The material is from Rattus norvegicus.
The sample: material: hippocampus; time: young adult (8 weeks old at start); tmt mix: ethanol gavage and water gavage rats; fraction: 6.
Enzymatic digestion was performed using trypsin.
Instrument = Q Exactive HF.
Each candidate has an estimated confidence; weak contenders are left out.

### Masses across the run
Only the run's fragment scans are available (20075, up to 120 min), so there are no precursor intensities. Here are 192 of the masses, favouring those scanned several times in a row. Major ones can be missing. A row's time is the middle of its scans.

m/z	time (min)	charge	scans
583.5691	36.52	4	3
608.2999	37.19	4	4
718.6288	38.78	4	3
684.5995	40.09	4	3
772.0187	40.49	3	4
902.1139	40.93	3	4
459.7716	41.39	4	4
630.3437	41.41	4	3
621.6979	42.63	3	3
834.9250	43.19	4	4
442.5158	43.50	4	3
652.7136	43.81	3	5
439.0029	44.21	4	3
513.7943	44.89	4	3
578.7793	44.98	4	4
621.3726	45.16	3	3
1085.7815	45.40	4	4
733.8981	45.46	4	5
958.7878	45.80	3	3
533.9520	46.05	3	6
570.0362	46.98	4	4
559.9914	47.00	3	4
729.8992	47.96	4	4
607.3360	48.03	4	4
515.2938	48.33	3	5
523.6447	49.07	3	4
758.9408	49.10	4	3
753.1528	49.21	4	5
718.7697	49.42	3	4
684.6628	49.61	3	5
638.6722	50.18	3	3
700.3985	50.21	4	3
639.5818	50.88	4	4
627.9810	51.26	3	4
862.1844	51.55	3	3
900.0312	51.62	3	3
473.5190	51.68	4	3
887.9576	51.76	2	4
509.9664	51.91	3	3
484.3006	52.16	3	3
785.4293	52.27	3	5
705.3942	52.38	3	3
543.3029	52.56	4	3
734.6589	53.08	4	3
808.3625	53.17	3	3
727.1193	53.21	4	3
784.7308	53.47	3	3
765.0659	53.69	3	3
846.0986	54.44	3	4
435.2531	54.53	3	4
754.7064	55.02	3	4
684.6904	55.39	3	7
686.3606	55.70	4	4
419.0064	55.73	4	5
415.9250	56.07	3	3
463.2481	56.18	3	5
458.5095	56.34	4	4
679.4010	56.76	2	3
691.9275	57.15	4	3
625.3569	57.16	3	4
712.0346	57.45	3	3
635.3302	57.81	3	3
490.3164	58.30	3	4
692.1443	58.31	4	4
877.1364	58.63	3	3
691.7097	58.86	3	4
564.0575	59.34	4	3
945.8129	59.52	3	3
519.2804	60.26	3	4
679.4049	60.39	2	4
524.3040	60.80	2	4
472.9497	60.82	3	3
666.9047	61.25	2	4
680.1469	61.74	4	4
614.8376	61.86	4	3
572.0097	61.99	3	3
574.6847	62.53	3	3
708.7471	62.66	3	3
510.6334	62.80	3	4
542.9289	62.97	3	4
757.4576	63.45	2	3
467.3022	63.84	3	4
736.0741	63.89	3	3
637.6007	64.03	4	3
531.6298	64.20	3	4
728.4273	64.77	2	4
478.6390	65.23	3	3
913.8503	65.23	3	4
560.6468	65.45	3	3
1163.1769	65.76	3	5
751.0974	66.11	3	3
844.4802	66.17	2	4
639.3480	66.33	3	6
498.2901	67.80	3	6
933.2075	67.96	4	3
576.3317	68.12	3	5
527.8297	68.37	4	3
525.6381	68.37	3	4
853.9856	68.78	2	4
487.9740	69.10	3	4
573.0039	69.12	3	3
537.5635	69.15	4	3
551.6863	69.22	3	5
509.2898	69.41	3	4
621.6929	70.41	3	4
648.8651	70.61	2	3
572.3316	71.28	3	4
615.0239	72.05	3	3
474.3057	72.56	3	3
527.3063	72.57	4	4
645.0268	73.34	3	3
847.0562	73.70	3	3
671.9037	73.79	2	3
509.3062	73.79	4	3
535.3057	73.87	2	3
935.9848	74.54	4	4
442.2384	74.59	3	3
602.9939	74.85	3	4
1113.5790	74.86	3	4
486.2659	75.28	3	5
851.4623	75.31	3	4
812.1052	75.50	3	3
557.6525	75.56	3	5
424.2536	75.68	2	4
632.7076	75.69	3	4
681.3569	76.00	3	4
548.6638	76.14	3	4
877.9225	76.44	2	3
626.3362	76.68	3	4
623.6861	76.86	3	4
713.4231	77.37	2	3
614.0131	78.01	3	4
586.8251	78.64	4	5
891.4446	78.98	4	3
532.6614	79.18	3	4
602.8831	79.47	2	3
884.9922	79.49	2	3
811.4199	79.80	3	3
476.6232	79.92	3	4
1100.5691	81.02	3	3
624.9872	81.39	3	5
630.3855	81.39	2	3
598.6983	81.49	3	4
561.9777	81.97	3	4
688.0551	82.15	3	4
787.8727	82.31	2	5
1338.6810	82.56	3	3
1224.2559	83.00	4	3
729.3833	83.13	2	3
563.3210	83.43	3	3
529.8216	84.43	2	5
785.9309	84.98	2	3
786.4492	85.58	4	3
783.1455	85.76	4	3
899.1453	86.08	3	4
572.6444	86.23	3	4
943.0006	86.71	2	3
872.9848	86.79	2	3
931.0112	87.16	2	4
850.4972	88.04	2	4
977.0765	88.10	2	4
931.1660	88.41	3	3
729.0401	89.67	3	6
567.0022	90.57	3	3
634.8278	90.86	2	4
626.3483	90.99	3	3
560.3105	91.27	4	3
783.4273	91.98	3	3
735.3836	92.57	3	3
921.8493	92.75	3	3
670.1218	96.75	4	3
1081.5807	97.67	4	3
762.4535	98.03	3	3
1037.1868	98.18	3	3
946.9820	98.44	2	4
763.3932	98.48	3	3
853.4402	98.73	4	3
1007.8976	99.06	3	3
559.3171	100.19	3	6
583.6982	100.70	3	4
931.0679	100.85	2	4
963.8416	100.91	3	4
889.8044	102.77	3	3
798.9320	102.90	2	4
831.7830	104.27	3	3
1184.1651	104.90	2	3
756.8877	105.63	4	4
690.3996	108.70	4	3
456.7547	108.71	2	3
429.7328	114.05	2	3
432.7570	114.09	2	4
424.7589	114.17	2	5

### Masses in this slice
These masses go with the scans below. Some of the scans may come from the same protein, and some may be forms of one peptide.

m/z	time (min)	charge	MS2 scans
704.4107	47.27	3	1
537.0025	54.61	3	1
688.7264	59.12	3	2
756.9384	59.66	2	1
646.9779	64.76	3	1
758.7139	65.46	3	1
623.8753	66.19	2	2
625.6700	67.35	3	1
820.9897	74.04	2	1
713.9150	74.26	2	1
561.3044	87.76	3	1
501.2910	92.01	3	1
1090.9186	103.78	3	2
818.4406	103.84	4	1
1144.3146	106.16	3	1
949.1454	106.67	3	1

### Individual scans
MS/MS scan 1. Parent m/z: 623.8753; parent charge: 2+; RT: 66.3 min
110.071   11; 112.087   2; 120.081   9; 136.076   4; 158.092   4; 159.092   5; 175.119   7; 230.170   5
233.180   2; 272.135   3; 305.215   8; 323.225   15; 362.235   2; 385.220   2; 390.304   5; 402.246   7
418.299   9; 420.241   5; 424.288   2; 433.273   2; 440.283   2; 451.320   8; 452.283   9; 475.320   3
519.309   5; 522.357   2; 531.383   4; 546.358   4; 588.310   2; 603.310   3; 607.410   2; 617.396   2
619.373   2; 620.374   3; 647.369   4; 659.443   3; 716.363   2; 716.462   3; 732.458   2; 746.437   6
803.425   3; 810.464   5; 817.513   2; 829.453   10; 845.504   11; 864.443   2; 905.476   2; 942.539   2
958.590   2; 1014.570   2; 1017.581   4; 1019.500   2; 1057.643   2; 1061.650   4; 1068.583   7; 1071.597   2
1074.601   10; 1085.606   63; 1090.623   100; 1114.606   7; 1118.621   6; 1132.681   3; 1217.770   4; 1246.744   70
Ion assignments: 175.119 is y1, 402.246 is y4, 588.310 is y6, 716.363 is y7, 829.453 is y8, 418.299 is b1, 531.383 is b2, 659.443 is b3, 716.462 is b4, 845.504 is b5, 958.590 is b6, 158.092 is y1-17, 272.135 is y3-17, 385.220 is y4-17, 390.304 is a1, 817.513 is a5, 1246.744 is parent, 112.087 is imm. R-17, 305.215 is tag ion
Hits:
1. [+304.2071]-ILQGELGGR, 90%
Protein: Spectrin, beta, non-erythrocytic 4 (Sptbn4, A0A0G2K677)

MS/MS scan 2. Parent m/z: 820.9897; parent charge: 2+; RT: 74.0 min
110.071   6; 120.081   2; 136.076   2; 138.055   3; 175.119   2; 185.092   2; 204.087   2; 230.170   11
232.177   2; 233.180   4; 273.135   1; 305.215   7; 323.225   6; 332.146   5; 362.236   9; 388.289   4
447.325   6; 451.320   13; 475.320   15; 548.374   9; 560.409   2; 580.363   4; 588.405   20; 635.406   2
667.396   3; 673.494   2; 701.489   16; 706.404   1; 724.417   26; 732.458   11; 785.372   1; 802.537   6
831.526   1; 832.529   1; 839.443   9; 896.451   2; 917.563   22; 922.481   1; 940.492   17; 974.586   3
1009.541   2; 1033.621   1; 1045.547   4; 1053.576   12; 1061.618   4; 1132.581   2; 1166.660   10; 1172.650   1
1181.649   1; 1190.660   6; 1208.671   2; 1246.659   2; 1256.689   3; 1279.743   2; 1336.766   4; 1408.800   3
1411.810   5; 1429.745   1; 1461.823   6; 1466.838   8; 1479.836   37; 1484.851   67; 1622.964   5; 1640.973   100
Ion assignments: 451.320 is y1, 580.363 is y2, 667.396 is y3, 724.417 is y4, 839.443 is y5, 940.492 is y6, 1053.576 is y7, 1166.660 is y8, 1279.743 is y9, 362.236 is b1, 475.320 is b2, 588.405 is b3, 701.489 is b4, 802.537 is b5, 917.563 is b6, 974.586 is b7, 1061.618 is b8, 1190.660 is b9, 706.404 is y4-18, 922.481 is y6-18, 1172.650 is b9-18, 447.325 is a2, 560.409 is a3, 673.494 is a4, 1033.621 is a8, 1640.973 is parent, 305.215 is tag ion
Hits:
1. [+304.2071]-GILLTDGSEK[+304.2071], 99%
Protein: SWI/SNF-related matrix-associated actin-dependent regulator of chromatin a2 (Smarca2, Q6DUH4)

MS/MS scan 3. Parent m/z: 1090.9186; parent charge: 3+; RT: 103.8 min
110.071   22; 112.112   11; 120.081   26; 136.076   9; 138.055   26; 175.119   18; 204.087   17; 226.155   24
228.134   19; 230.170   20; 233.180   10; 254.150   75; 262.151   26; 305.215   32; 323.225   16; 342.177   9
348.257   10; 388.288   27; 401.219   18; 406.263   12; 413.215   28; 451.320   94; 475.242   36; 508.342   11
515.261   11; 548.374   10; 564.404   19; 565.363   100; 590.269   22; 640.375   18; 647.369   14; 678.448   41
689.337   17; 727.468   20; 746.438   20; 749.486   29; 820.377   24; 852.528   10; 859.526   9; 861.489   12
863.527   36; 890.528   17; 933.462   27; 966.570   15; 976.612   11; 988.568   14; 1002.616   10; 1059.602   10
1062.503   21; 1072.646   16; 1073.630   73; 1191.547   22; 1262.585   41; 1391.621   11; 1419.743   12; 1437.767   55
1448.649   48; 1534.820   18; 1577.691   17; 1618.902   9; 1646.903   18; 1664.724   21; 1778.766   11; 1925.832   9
Ion assignments: 451.320 is y1, 564.404 is y2, 727.468 is y3, 890.528 is y4, 406.263 is b1, 640.375 is b3, 852.528 is b5, 966.570 is b6, 1437.767 is b10, 1534.820 is b11, 342.177 is int. NLN, 110.071 is imm. H, 136.076 is imm. Y, 305.215 is tag ion
Hits:
1. [+304.2071]-TPHLVNLNEDPLMSEC[+57.0215]LLYYIK[+304.2071], 90%
Protein: Kinesin-like protein KIF1A (Kif1a, F1M4A4) (or a close relative)

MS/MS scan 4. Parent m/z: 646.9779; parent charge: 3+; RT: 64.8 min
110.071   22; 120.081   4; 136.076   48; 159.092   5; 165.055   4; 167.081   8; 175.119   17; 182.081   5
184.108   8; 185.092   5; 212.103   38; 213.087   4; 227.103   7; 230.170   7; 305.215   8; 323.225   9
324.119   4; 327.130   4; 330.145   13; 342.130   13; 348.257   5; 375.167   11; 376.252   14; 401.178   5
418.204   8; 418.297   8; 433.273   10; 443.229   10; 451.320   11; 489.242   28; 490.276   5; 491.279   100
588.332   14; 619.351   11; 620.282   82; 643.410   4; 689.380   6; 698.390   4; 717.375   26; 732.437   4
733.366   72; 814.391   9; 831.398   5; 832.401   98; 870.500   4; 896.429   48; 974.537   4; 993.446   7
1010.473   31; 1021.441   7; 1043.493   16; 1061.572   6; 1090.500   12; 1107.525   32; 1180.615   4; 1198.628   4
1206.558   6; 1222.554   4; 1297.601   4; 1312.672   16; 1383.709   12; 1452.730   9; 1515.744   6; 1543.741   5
Ion assignments: 175.119 is y1, 418.204 is y3, 489.242 is y4, 620.282 is y5, 733.366 is y6, 896.429 is y7, 1010.473 is y8, 1107.525 is y9, 1222.554 is y10, 376.252 is b1, 491.279 is b2, 588.332 is b3, 717.375 is b4, 832.401 is b5, 1043.493 is b7, 1206.558 is b8, 401.178 is y3-17, 993.446 is y8-17, 1090.500 is y9-17, 814.391 is b5-18, 348.257 is a1, 689.380 is a4, 184.108 is int. PN-28, 185.092 is int. DP-28, 212.103 is int. PN, 213.087 is int. DP, 227.103 is int. PE, 324.119 is int. DPE-18, 327.130 is int. DPN, 342.130 is int. DPE, 375.167 is int. PNY, 136.076 is imm. Y, 305.215 is tag ion
Hits:
1. [+304.2071]-ADPEDPNYLMANER, 99%
Protein: a variant or close relative of Protein RUFY3 (Rufy3, Q5FVJ0)

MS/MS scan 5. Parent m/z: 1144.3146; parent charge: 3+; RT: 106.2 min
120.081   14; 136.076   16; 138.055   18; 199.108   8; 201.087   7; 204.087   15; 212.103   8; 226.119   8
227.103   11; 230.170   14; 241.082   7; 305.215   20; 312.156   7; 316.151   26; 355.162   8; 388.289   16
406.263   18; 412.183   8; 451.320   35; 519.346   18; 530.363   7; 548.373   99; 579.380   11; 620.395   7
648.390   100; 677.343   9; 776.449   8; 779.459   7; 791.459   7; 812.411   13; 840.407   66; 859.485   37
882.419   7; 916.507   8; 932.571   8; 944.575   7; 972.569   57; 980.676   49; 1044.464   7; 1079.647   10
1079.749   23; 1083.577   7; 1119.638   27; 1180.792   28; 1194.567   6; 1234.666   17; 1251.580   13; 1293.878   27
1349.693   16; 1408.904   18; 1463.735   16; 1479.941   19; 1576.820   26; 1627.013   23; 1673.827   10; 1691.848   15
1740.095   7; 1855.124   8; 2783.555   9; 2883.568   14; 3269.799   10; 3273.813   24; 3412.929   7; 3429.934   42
Ion assignments: 451.320 is y1, 548.373 is y2, 980.676 is y3, 1079.749 is y4, 1180.792 is y5, 1293.878 is y6, 1408.904 is y7, 1479.941 is y8, 1627.013 is y9, 1740.095 is y10, 1855.124 is y11, 2783.555 is y19, 406.263 is b1, 519.346 is b2, 648.390 is b3, 859.485 is b5, 972.569 is b6, 1119.638 is b7, 1234.666 is b8, 1349.693 is b9, 1463.735 is b10, 1576.820 is b11, 1691.848 is b12, 2883.568 is b20, 530.363 is y2-18, 1673.827 is b12-18, 620.395 is a3, 944.575 is a6, 199.108 is int. EP-28, 212.103 is int. PN, 227.103 is int. EP, 120.081 is imm. F, 305.215 is tag ion
Hits:
1. [+304.2071]-TLEPNLFDDNIDIFADLTVK[+304.2071]PK[+304.2071], 99%
Protein: WASH complex subunit 2 (Washc2, Q80X08)

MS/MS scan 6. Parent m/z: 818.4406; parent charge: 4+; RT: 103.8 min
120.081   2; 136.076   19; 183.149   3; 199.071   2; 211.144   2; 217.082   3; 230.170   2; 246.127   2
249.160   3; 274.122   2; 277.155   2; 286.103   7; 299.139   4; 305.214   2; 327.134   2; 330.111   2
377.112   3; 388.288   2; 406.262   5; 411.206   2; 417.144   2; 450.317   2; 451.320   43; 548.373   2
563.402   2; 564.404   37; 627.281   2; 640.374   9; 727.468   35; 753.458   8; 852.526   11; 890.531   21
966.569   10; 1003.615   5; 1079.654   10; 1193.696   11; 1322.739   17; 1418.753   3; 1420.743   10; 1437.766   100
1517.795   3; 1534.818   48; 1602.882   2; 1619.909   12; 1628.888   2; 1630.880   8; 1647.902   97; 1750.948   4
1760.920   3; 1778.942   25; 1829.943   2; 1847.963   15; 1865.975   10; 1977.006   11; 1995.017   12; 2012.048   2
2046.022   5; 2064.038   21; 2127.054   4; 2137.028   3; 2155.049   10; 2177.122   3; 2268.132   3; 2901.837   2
The same neutral mass as scan 3, at another charge and at about the same time. The peaks in common include scan 3's b5, b6, b10, b11, y1, y2, y3 and y4.
Ion assignments: 451.320 is y1, 564.404 is y2, 727.468 is y3, 890.531 is y4, 1003.615 is y5, 406.262 is b1, 640.374 is b3, 753.458 is b4, 852.526 is b5, 966.569 is b6, 1079.654 is b7, 1193.696 is b8, 1322.739 is b9, 1437.766 is b10, 1534.818 is b11, 1647.902 is b12, 1778.942 is b13, 1865.975 is b14, 1995.017 is b15, 2155.049 is b16, 2268.132 is b17, 1420.743 is b10-17, 1517.795 is b11-17, 1630.880 is b12-17, 1760.920 is b13-18, 1847.963 is b14-18, 1977.006 is b15-18, 2137.028 is b16-18, 1619.909 is a12, 1750.948 is a13, 2127.054 is a16, 183.149 is int. PL-28, 199.071 is int. SE-18, 211.144 is int. PL, 217.082 is int. SE, 246.127 is int. C[+57.0215]L-28, 249.160 is int. LY-28, 274.122 is int. C[+57.0215]L, 277.155 is int. LY, 299.139 is int. YY-28, 327.134 is int. YY, 377.112 is int. SEC[+57.0215], 136.076 is imm. Y, 305.214 is tag ion
Hits:
1. [+304.2071]-TPHLVNLNEDPLMSEC[+57.0215]LLYYIK[+304.2071], 99%
Protein: Kinesin-like protein KIF1A (Kif1a, F1M4A4) (or a close relative)

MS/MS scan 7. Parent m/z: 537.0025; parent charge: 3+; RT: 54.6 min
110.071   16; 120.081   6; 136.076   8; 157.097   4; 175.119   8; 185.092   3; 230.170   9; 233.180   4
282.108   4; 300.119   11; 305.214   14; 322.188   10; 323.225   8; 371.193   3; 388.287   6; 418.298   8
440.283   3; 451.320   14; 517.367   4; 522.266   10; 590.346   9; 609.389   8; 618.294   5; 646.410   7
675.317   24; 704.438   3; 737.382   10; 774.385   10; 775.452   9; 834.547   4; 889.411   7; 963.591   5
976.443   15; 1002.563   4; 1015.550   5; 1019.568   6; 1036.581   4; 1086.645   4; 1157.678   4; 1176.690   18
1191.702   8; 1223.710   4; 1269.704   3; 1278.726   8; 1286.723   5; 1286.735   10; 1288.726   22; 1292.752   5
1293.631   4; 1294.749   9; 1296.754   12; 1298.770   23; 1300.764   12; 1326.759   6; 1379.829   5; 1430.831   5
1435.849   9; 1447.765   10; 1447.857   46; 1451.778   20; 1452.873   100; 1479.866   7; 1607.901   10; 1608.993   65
Ion assignments: 451.320 is y1, 834.547 is y4, 963.591 is y5, 1191.702 is y7, 418.298 is b1, 517.367 is b2, 646.410 is b3, 775.452 is b4, 704.438 is y3-17, 1608.993 is parent, 305.214 is tag ion
Hits:
1. [+304.2071]-IVEEINRK[+304.2071], 90%
Protein: FERM domain containing kindlin 3 (Fermt3, B2GVB9)

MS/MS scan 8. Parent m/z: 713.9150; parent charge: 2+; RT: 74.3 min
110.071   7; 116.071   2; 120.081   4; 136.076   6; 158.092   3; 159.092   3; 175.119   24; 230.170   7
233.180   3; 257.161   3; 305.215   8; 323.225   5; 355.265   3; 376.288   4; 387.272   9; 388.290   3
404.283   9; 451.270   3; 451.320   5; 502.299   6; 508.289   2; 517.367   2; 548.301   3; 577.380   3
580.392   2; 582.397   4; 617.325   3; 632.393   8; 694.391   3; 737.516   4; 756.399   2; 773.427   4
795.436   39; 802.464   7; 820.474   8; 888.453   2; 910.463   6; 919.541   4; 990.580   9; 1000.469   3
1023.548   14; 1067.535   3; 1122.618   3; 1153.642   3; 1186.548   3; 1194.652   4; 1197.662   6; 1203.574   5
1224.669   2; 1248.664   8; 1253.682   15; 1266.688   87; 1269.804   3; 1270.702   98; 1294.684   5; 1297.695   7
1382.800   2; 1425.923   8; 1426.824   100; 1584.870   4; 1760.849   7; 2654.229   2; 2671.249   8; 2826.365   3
Ion assignments: 175.119 is y1, 508.289 is y4, 694.391 is y6, 795.436 is y7, 910.463 is y8, 1023.548 is y9, 404.283 is b1, 517.367 is b2, 632.393 is b3, 820.474 is b5, 919.541 is b6, 990.580 is b7, 1153.642 is b8, 158.092 is y1-17, 257.161 is y2-17, 802.464 is b5-18, 376.288 is a1, 1426.824 is parent, 136.076 is imm. Y, 305.215 is tag ion
Hits:
1. [+304.2071]-VLDTSVAYVR, 99%
Protein: Kinesin-like protein KIF1A (Kif1a, F1M4A4) (or a close relative)

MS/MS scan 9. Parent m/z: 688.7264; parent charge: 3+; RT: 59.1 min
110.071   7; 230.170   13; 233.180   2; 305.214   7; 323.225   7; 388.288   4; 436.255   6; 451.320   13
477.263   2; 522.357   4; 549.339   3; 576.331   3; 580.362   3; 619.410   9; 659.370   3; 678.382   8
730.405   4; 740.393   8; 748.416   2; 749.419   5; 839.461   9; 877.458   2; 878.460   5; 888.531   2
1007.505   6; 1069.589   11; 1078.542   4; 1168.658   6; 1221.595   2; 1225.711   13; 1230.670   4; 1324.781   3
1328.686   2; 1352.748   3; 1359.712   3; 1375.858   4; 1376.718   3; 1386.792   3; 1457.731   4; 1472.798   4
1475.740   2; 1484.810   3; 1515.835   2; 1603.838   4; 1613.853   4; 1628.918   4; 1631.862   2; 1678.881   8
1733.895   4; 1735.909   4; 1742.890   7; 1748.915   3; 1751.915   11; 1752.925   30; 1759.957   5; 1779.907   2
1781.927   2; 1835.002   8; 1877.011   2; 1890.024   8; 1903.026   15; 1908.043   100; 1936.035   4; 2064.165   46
Ion assignments: 451.320 is y1, 580.362 is y2, 740.393 is y3, 839.461 is y4, 1386.792 is y6, 1515.835 is y7, 1628.918 is y8, 436.255 is b1, 549.339 is b2, 678.382 is b3, 1225.711 is b5, 1324.781 is b6, 1484.810 is b7, 1613.853 is b8, 749.419 is y7-18^2+, 2064.165 is parent, 305.214 is tag ion
Hits:
1. [+304.2071]-MLEK[+304.2071]DVC[+57.0215]EK[+304.2071], 99%
Protein: Protein RUFY3 (Rufy3, Q5FVJ0)

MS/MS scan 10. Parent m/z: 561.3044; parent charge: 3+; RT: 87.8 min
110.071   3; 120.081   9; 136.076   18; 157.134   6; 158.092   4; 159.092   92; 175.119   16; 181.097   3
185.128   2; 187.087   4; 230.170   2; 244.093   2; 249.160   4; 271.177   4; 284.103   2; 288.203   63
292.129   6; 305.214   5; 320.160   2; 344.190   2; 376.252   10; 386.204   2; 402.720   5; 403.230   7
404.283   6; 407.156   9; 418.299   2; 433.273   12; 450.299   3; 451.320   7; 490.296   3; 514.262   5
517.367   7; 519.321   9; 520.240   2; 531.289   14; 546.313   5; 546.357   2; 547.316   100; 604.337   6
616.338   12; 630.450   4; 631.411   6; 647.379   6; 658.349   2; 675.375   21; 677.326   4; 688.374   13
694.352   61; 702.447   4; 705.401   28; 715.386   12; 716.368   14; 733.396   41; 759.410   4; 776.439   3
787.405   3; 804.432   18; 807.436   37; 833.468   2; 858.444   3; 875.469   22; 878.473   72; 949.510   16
Ion assignments: 175.119 is y1, 288.203 is y2, 403.230 is y3, 531.289 is y4, 694.352 is y5, 807.436 is y6, 878.473 is y7, 949.510 is y8, 376.252 is b1, 433.273 is b2, 547.316 is b3, 733.396 is b4, 804.432 is b5, 875.469 is b6, 158.092 is y1-17, 271.177 is y2-17, 386.204 is y3-17, 514.262 is y4-17, 677.326 is y5-17, 715.386 is b4-18, 716.368 is b4-17, 787.405 is b5-17, 858.444 is b6-17, 519.321 is a3, 705.401 is a4, 776.439 is a5, 157.134 is int. AI-28, 185.128 is int. AI, 244.093 is int. QD, 292.129 is int. YQ, 407.156 is int. YQD, 520.240 is int. IYQD, 136.076 is imm. Y, 159.092 is imm. W, 305.214 is tag ion
Hits:
1. [+304.2071]-AGNWAAIYQDIR, 99%
Protein: Tyrosine-protein phosphatase non-receptor type 1 (Ptpn1, P20417)

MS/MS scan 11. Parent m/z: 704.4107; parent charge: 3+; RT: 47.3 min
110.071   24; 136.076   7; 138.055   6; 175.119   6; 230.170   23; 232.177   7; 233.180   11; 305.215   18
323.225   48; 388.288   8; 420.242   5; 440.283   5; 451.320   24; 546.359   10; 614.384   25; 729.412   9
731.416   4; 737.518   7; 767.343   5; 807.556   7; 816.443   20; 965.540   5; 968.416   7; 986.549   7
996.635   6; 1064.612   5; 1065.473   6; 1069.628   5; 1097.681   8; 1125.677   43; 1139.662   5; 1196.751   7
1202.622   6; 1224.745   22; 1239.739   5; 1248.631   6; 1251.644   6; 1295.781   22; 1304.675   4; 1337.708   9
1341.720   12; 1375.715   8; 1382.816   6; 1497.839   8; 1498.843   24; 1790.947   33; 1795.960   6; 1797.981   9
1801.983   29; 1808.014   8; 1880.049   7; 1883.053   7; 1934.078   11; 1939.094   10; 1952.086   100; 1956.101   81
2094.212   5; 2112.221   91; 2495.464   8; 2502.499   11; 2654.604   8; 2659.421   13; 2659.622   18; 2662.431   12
Ion assignments: 451.320 is y1, 614.384 is y2, 729.412 is y3, 816.443 is y4, 986.549 is y6, 1202.622 is y8, 737.518 is b1, 996.635 is b4, 1125.677 is b5, 1224.745 is b6, 1295.781 is b7, 1382.816 is b8, 1497.839 is b9, 1097.681 is a5, 1196.751 is a6, 136.076 is imm. Y, 305.215 is tag ion
Hits:
1. [+304.2071]-K[+304.2071]ATSEVASDYK[+304.2071], 99%
Protein: Spectrin, beta, non-erythrocytic 4 (Sptbn4, A0A0G2K677)

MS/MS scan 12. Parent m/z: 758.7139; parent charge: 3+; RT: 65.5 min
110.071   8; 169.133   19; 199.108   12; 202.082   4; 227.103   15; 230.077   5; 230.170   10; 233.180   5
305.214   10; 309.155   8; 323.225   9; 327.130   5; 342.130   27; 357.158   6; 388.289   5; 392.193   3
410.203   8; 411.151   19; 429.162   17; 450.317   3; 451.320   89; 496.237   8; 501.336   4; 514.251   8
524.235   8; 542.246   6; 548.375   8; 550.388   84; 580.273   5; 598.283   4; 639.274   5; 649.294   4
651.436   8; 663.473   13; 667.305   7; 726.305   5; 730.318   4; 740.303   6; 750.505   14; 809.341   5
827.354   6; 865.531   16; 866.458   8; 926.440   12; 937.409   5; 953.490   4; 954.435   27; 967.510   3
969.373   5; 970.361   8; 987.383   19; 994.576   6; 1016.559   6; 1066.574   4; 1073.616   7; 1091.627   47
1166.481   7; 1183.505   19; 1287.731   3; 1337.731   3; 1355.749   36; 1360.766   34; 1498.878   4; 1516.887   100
Ion assignments: 451.320 is y1, 550.388 is y2, 663.473 is y3, 750.505 is y4, 865.531 is y5, 994.576 is y6, 1091.627 is y7, 230.077 is b2, 327.130 is b3, 639.274 is b6, 726.305 is b7, 827.354 is b8, 987.383 is b9, 1183.505 is b11, 1073.616 is y7-18, 809.341 is b8-18, 969.373 is b9-18, 970.361 is b9-17, 1166.481 is b11-17, 202.082 is a2, 199.108 is int. PE-28, 227.103 is int. PE, 309.155 is int. PPN, 342.130 is int. PED, 357.158 is int. C[+57.0215]PV, 410.203 is int. PPNT, 429.162 is int. PEDS, 542.246 is int. PEDSL, 598.283 is int. PPNTST, 305.214 is tag ion
Hits:
1. NDPPNTSTC[+57.0215]PVPEDSLVK[+304.2071], 99%
Protein: GPRIN family member 3 (Gprin3, A0ABK0LZG4)

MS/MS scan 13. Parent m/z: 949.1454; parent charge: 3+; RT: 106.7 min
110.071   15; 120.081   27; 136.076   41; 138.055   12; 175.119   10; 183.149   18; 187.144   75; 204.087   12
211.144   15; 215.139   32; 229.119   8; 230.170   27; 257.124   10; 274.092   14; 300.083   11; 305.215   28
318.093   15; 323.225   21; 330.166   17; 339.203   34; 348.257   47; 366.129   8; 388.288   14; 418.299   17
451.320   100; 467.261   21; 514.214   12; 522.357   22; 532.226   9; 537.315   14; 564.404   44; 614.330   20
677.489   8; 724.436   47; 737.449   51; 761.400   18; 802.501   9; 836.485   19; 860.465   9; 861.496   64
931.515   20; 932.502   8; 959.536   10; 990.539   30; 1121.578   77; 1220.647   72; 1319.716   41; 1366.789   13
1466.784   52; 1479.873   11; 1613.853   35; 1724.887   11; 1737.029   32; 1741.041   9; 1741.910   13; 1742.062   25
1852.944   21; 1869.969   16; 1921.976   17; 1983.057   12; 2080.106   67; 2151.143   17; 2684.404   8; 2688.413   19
Ion assignments: 451.320 is y1, 564.404 is y2, 724.436 is y3, 861.496 is y4, 990.539 is y5, 1121.578 is y6, 1220.647 is y7, 1319.716 is y8, 1466.784 is y9, 1613.853 is y10, 1741.910 is y11, 1869.969 is y12, 1983.057 is y13, 2080.106 is y14, 2151.143 is y15, 215.139 is b2, 330.166 is b3, 532.226 is b5, 1852.944 is y12-17, 514.214 is b5-18, 187.144 is a2, 183.149 is int. PL-28, 211.144 is int. PL, 229.119 is int. LD, 257.124 is int. QQ, 300.083 is int. DSD-18, 318.093 is int. DSD, 339.203 is int. PLQ, 366.129 is int. SDY, 467.261 is int. PLQQ, 614.330 is int. PLQQF, 761.400 is int. PLQQFF, 110.071 is imm. H, 120.081 is imm. F, 136.076 is imm. Y, 305.215 is tag ion
Hits:
1. TLDSDYAPLQQFFVVMEHC[+57.0215]LK[+304.2071], 99%
Protein: Protein RUFY3 (Rufy3, Q5FVJ0)

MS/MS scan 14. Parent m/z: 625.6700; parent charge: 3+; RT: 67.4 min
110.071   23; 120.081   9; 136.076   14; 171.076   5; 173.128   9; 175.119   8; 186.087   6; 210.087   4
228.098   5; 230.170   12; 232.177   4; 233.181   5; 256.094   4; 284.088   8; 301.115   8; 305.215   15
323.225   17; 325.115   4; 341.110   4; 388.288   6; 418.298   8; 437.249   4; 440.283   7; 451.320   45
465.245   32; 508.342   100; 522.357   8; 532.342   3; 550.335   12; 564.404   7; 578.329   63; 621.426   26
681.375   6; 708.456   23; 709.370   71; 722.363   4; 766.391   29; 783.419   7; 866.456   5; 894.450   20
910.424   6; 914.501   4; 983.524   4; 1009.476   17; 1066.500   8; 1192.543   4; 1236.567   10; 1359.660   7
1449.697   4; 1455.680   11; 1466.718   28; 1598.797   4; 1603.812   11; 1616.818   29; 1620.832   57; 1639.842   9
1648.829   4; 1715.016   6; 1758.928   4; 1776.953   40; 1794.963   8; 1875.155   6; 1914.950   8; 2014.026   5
Ion assignments: 451.320 is y1, 508.342 is y2, 621.426 is y3, 708.456 is y4, 465.245 is b1, 578.329 is b2, 709.370 is b3, 766.391 is b4, 894.450 is b5, 1009.476 is b6, 1066.500 is b7, 1236.567 is b9-18, 437.249 is a1, 550.335 is a2, 681.375 is a3, 866.456 is a5, 186.087 is int. GQ, 301.115 is int. GQD, 305.215 is tag ion
Hits:
1. [+304.2071]-C[+57.0215]IMGQDGTSLGK[+304.2071], 99%
Protein: Serine palmitoyltransferase 2 (Sptlc2, Q3B7D2)

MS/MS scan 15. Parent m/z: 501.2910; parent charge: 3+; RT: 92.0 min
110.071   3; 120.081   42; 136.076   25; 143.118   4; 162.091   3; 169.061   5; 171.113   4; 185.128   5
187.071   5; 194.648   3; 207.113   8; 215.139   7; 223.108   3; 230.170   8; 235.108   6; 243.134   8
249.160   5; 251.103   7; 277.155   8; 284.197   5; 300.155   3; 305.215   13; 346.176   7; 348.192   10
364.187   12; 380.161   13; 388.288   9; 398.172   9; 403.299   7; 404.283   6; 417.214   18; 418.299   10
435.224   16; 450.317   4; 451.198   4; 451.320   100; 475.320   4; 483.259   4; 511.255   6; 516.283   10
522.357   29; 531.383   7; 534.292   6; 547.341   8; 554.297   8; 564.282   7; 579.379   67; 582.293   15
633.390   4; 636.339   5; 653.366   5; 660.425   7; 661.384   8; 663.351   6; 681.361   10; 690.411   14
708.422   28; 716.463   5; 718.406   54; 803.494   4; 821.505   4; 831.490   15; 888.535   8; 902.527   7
Ion assignments: 451.320 is y1, 522.357 is y2, 579.379 is y3, 708.422 is y4, 821.505 is y5, 235.108 is b2, 398.172 is b3, 511.255 is b4, 582.293 is b5, 681.361 is b6, 690.411 is y4-18, 803.494 is y5-18, 380.161 is b3-18, 564.282 is b5-18, 663.351 is b6-18, 207.113 is a2, 483.259 is a4, 554.297 is a5, 653.366 is a6, 143.118 is int. AV-28, 169.061 is int. EG-18, 171.113 is int. AV, 185.128 is int. LA, 187.071 is int. EG, 215.139 is int. IE-28, 223.108 is int. SY-28, 243.134 is int. IE, 249.160 is int. YL-28, 251.103 is int. SY, 277.155 is int. YL, 284.197 is int. LAV, 300.155 is int. IEG, 346.176 is int. SYL-18, 348.192 is int. YLA, 364.187 is int. SYL, 435.224 is int. SYLA, 120.081 is imm. F, 136.076 is imm. Y, 305.215 is tag ion
Hits:
1. FSYLAVIEGAK[+304.2071], 99%
Protein: Tyrosine-protein phosphatase non-receptor type 1 (Ptpn1, P20417)

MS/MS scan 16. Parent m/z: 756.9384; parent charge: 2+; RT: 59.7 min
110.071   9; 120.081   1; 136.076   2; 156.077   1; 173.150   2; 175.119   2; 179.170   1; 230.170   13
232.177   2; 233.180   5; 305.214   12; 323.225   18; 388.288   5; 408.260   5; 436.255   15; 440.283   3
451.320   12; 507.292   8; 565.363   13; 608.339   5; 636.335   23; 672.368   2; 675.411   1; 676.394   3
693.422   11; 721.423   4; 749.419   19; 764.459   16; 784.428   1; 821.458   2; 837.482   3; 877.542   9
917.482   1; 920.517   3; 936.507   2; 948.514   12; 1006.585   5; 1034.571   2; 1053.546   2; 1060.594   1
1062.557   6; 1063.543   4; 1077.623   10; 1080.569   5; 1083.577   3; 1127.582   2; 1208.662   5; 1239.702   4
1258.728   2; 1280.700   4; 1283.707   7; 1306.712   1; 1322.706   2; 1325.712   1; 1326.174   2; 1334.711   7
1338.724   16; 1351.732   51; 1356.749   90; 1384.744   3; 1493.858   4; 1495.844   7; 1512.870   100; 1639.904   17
Ion assignments: 451.320 is y1, 565.363 is y2, 693.422 is y3, 764.459 is y4, 877.542 is y5, 1006.585 is y6, 1077.623 is y7, 436.255 is b1, 507.292 is b2, 636.335 is b3, 749.419 is b4, 948.514 is b6, 1062.557 is b7, 675.411 is y3-18, 676.394 is y3-17, 1060.594 is y7-17, 408.260 is a1, 608.339 is a3, 721.423 is a4, 920.517 is a6, 1512.870 is parent, 305.214 is tag ion
Hits:
1. [+304.2071]-MAELAQNK[+304.2071], 99%
Protein: Spectrin, beta, non-erythrocytic 4 (Sptbn4, A0A0G2K677)

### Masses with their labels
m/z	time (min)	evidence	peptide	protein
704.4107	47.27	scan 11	[+304.2071]-K[+304.2071]ATSEVASDYK[+304.2071]	Sptbn4
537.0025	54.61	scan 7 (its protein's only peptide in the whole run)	[+304.2071]-IVEEINRK[+304.2071]	Fermt3 (rests on one peptide)
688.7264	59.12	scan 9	[+304.2071]-MLEK[+304.2071]DVC[+57.0215]EK[+304.2071]	Rufy3
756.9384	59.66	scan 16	[+304.2071]-MAELAQNK[+304.2071]	Sptbn4
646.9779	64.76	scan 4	[+304.2071]-ADPEDPNYLMANER	a variant or close relative of Rufy3
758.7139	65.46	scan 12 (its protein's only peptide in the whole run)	NDPPNTSTC[+57.0215]PVPEDSLVK[+304.2071]	Gprin3 (rests on one peptide)
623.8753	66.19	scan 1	[+304.2071]-ILQGELGGR	Sptbn4
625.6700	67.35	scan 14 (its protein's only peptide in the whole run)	[+304.2071]-C[+57.0215]IMGQDGTSLGK[+304.2071]	Sptlc2 (rests on one peptide)
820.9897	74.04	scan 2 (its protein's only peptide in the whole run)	[+304.2071]-GILLTDGSEK[+304.2071]	Smarca2 (rests on one peptide)
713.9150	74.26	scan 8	[+304.2071]-VLDTSVAYVR	Kif1a (or a close relative)
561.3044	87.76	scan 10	[+304.2071]-AGNWAAIYQDIR	Ptpn1
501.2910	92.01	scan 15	FSYLAVIEGAK[+304.2071]	Ptpn1
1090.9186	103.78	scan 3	[+304.2071]-TPHLVNLNEDPLMSEC[+57.0215]LLYYIK[+304.2071]	Kif1a (or a close relative)
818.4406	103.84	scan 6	[+304.2071]-TPHLVNLNEDPLMSEC[+57.0215]LLYYIK[+304.2071]	Kif1a (or a close relative)
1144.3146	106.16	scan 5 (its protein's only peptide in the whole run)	[+304.2071]-TLEPNLFDDNIDIFADLTVK[+304.2071]PK[+304.2071]	Washc2 (rests on one peptide)
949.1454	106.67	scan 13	TLDSDYAPLQQFFVVMEHC[+57.0215]LK[+304.2071]	Rufy3

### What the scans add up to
- Scans 1, 11 and 16: 3 peptides of Spectrin, beta, non-erythrocytic 4 (Sptbn4, A0A0G2K677). These scans cover residues 747-755, 1394-1401 and 2524-2534 of its 2609 residues.
- Scans 3, 6 and 8: 2 peptides of Kinesin-like protein KIF1A (Kif1a, F1M4A4). These scans cover residues 500-521 and 1364-1373 of its 1707 residues. Each could also come from a close relative.
- Scans 4, 9 and 13: 3 peptides of Protein RUFY3 (Rufy3, Q5FVJ0) or of its close relatives.
- Scans 10 and 15: 2 peptides of Tyrosine-protein phosphatase non-receptor type 1 (Ptpn1, P20417). These scans cover residues 13-24 and 269-279 of its 432 residues.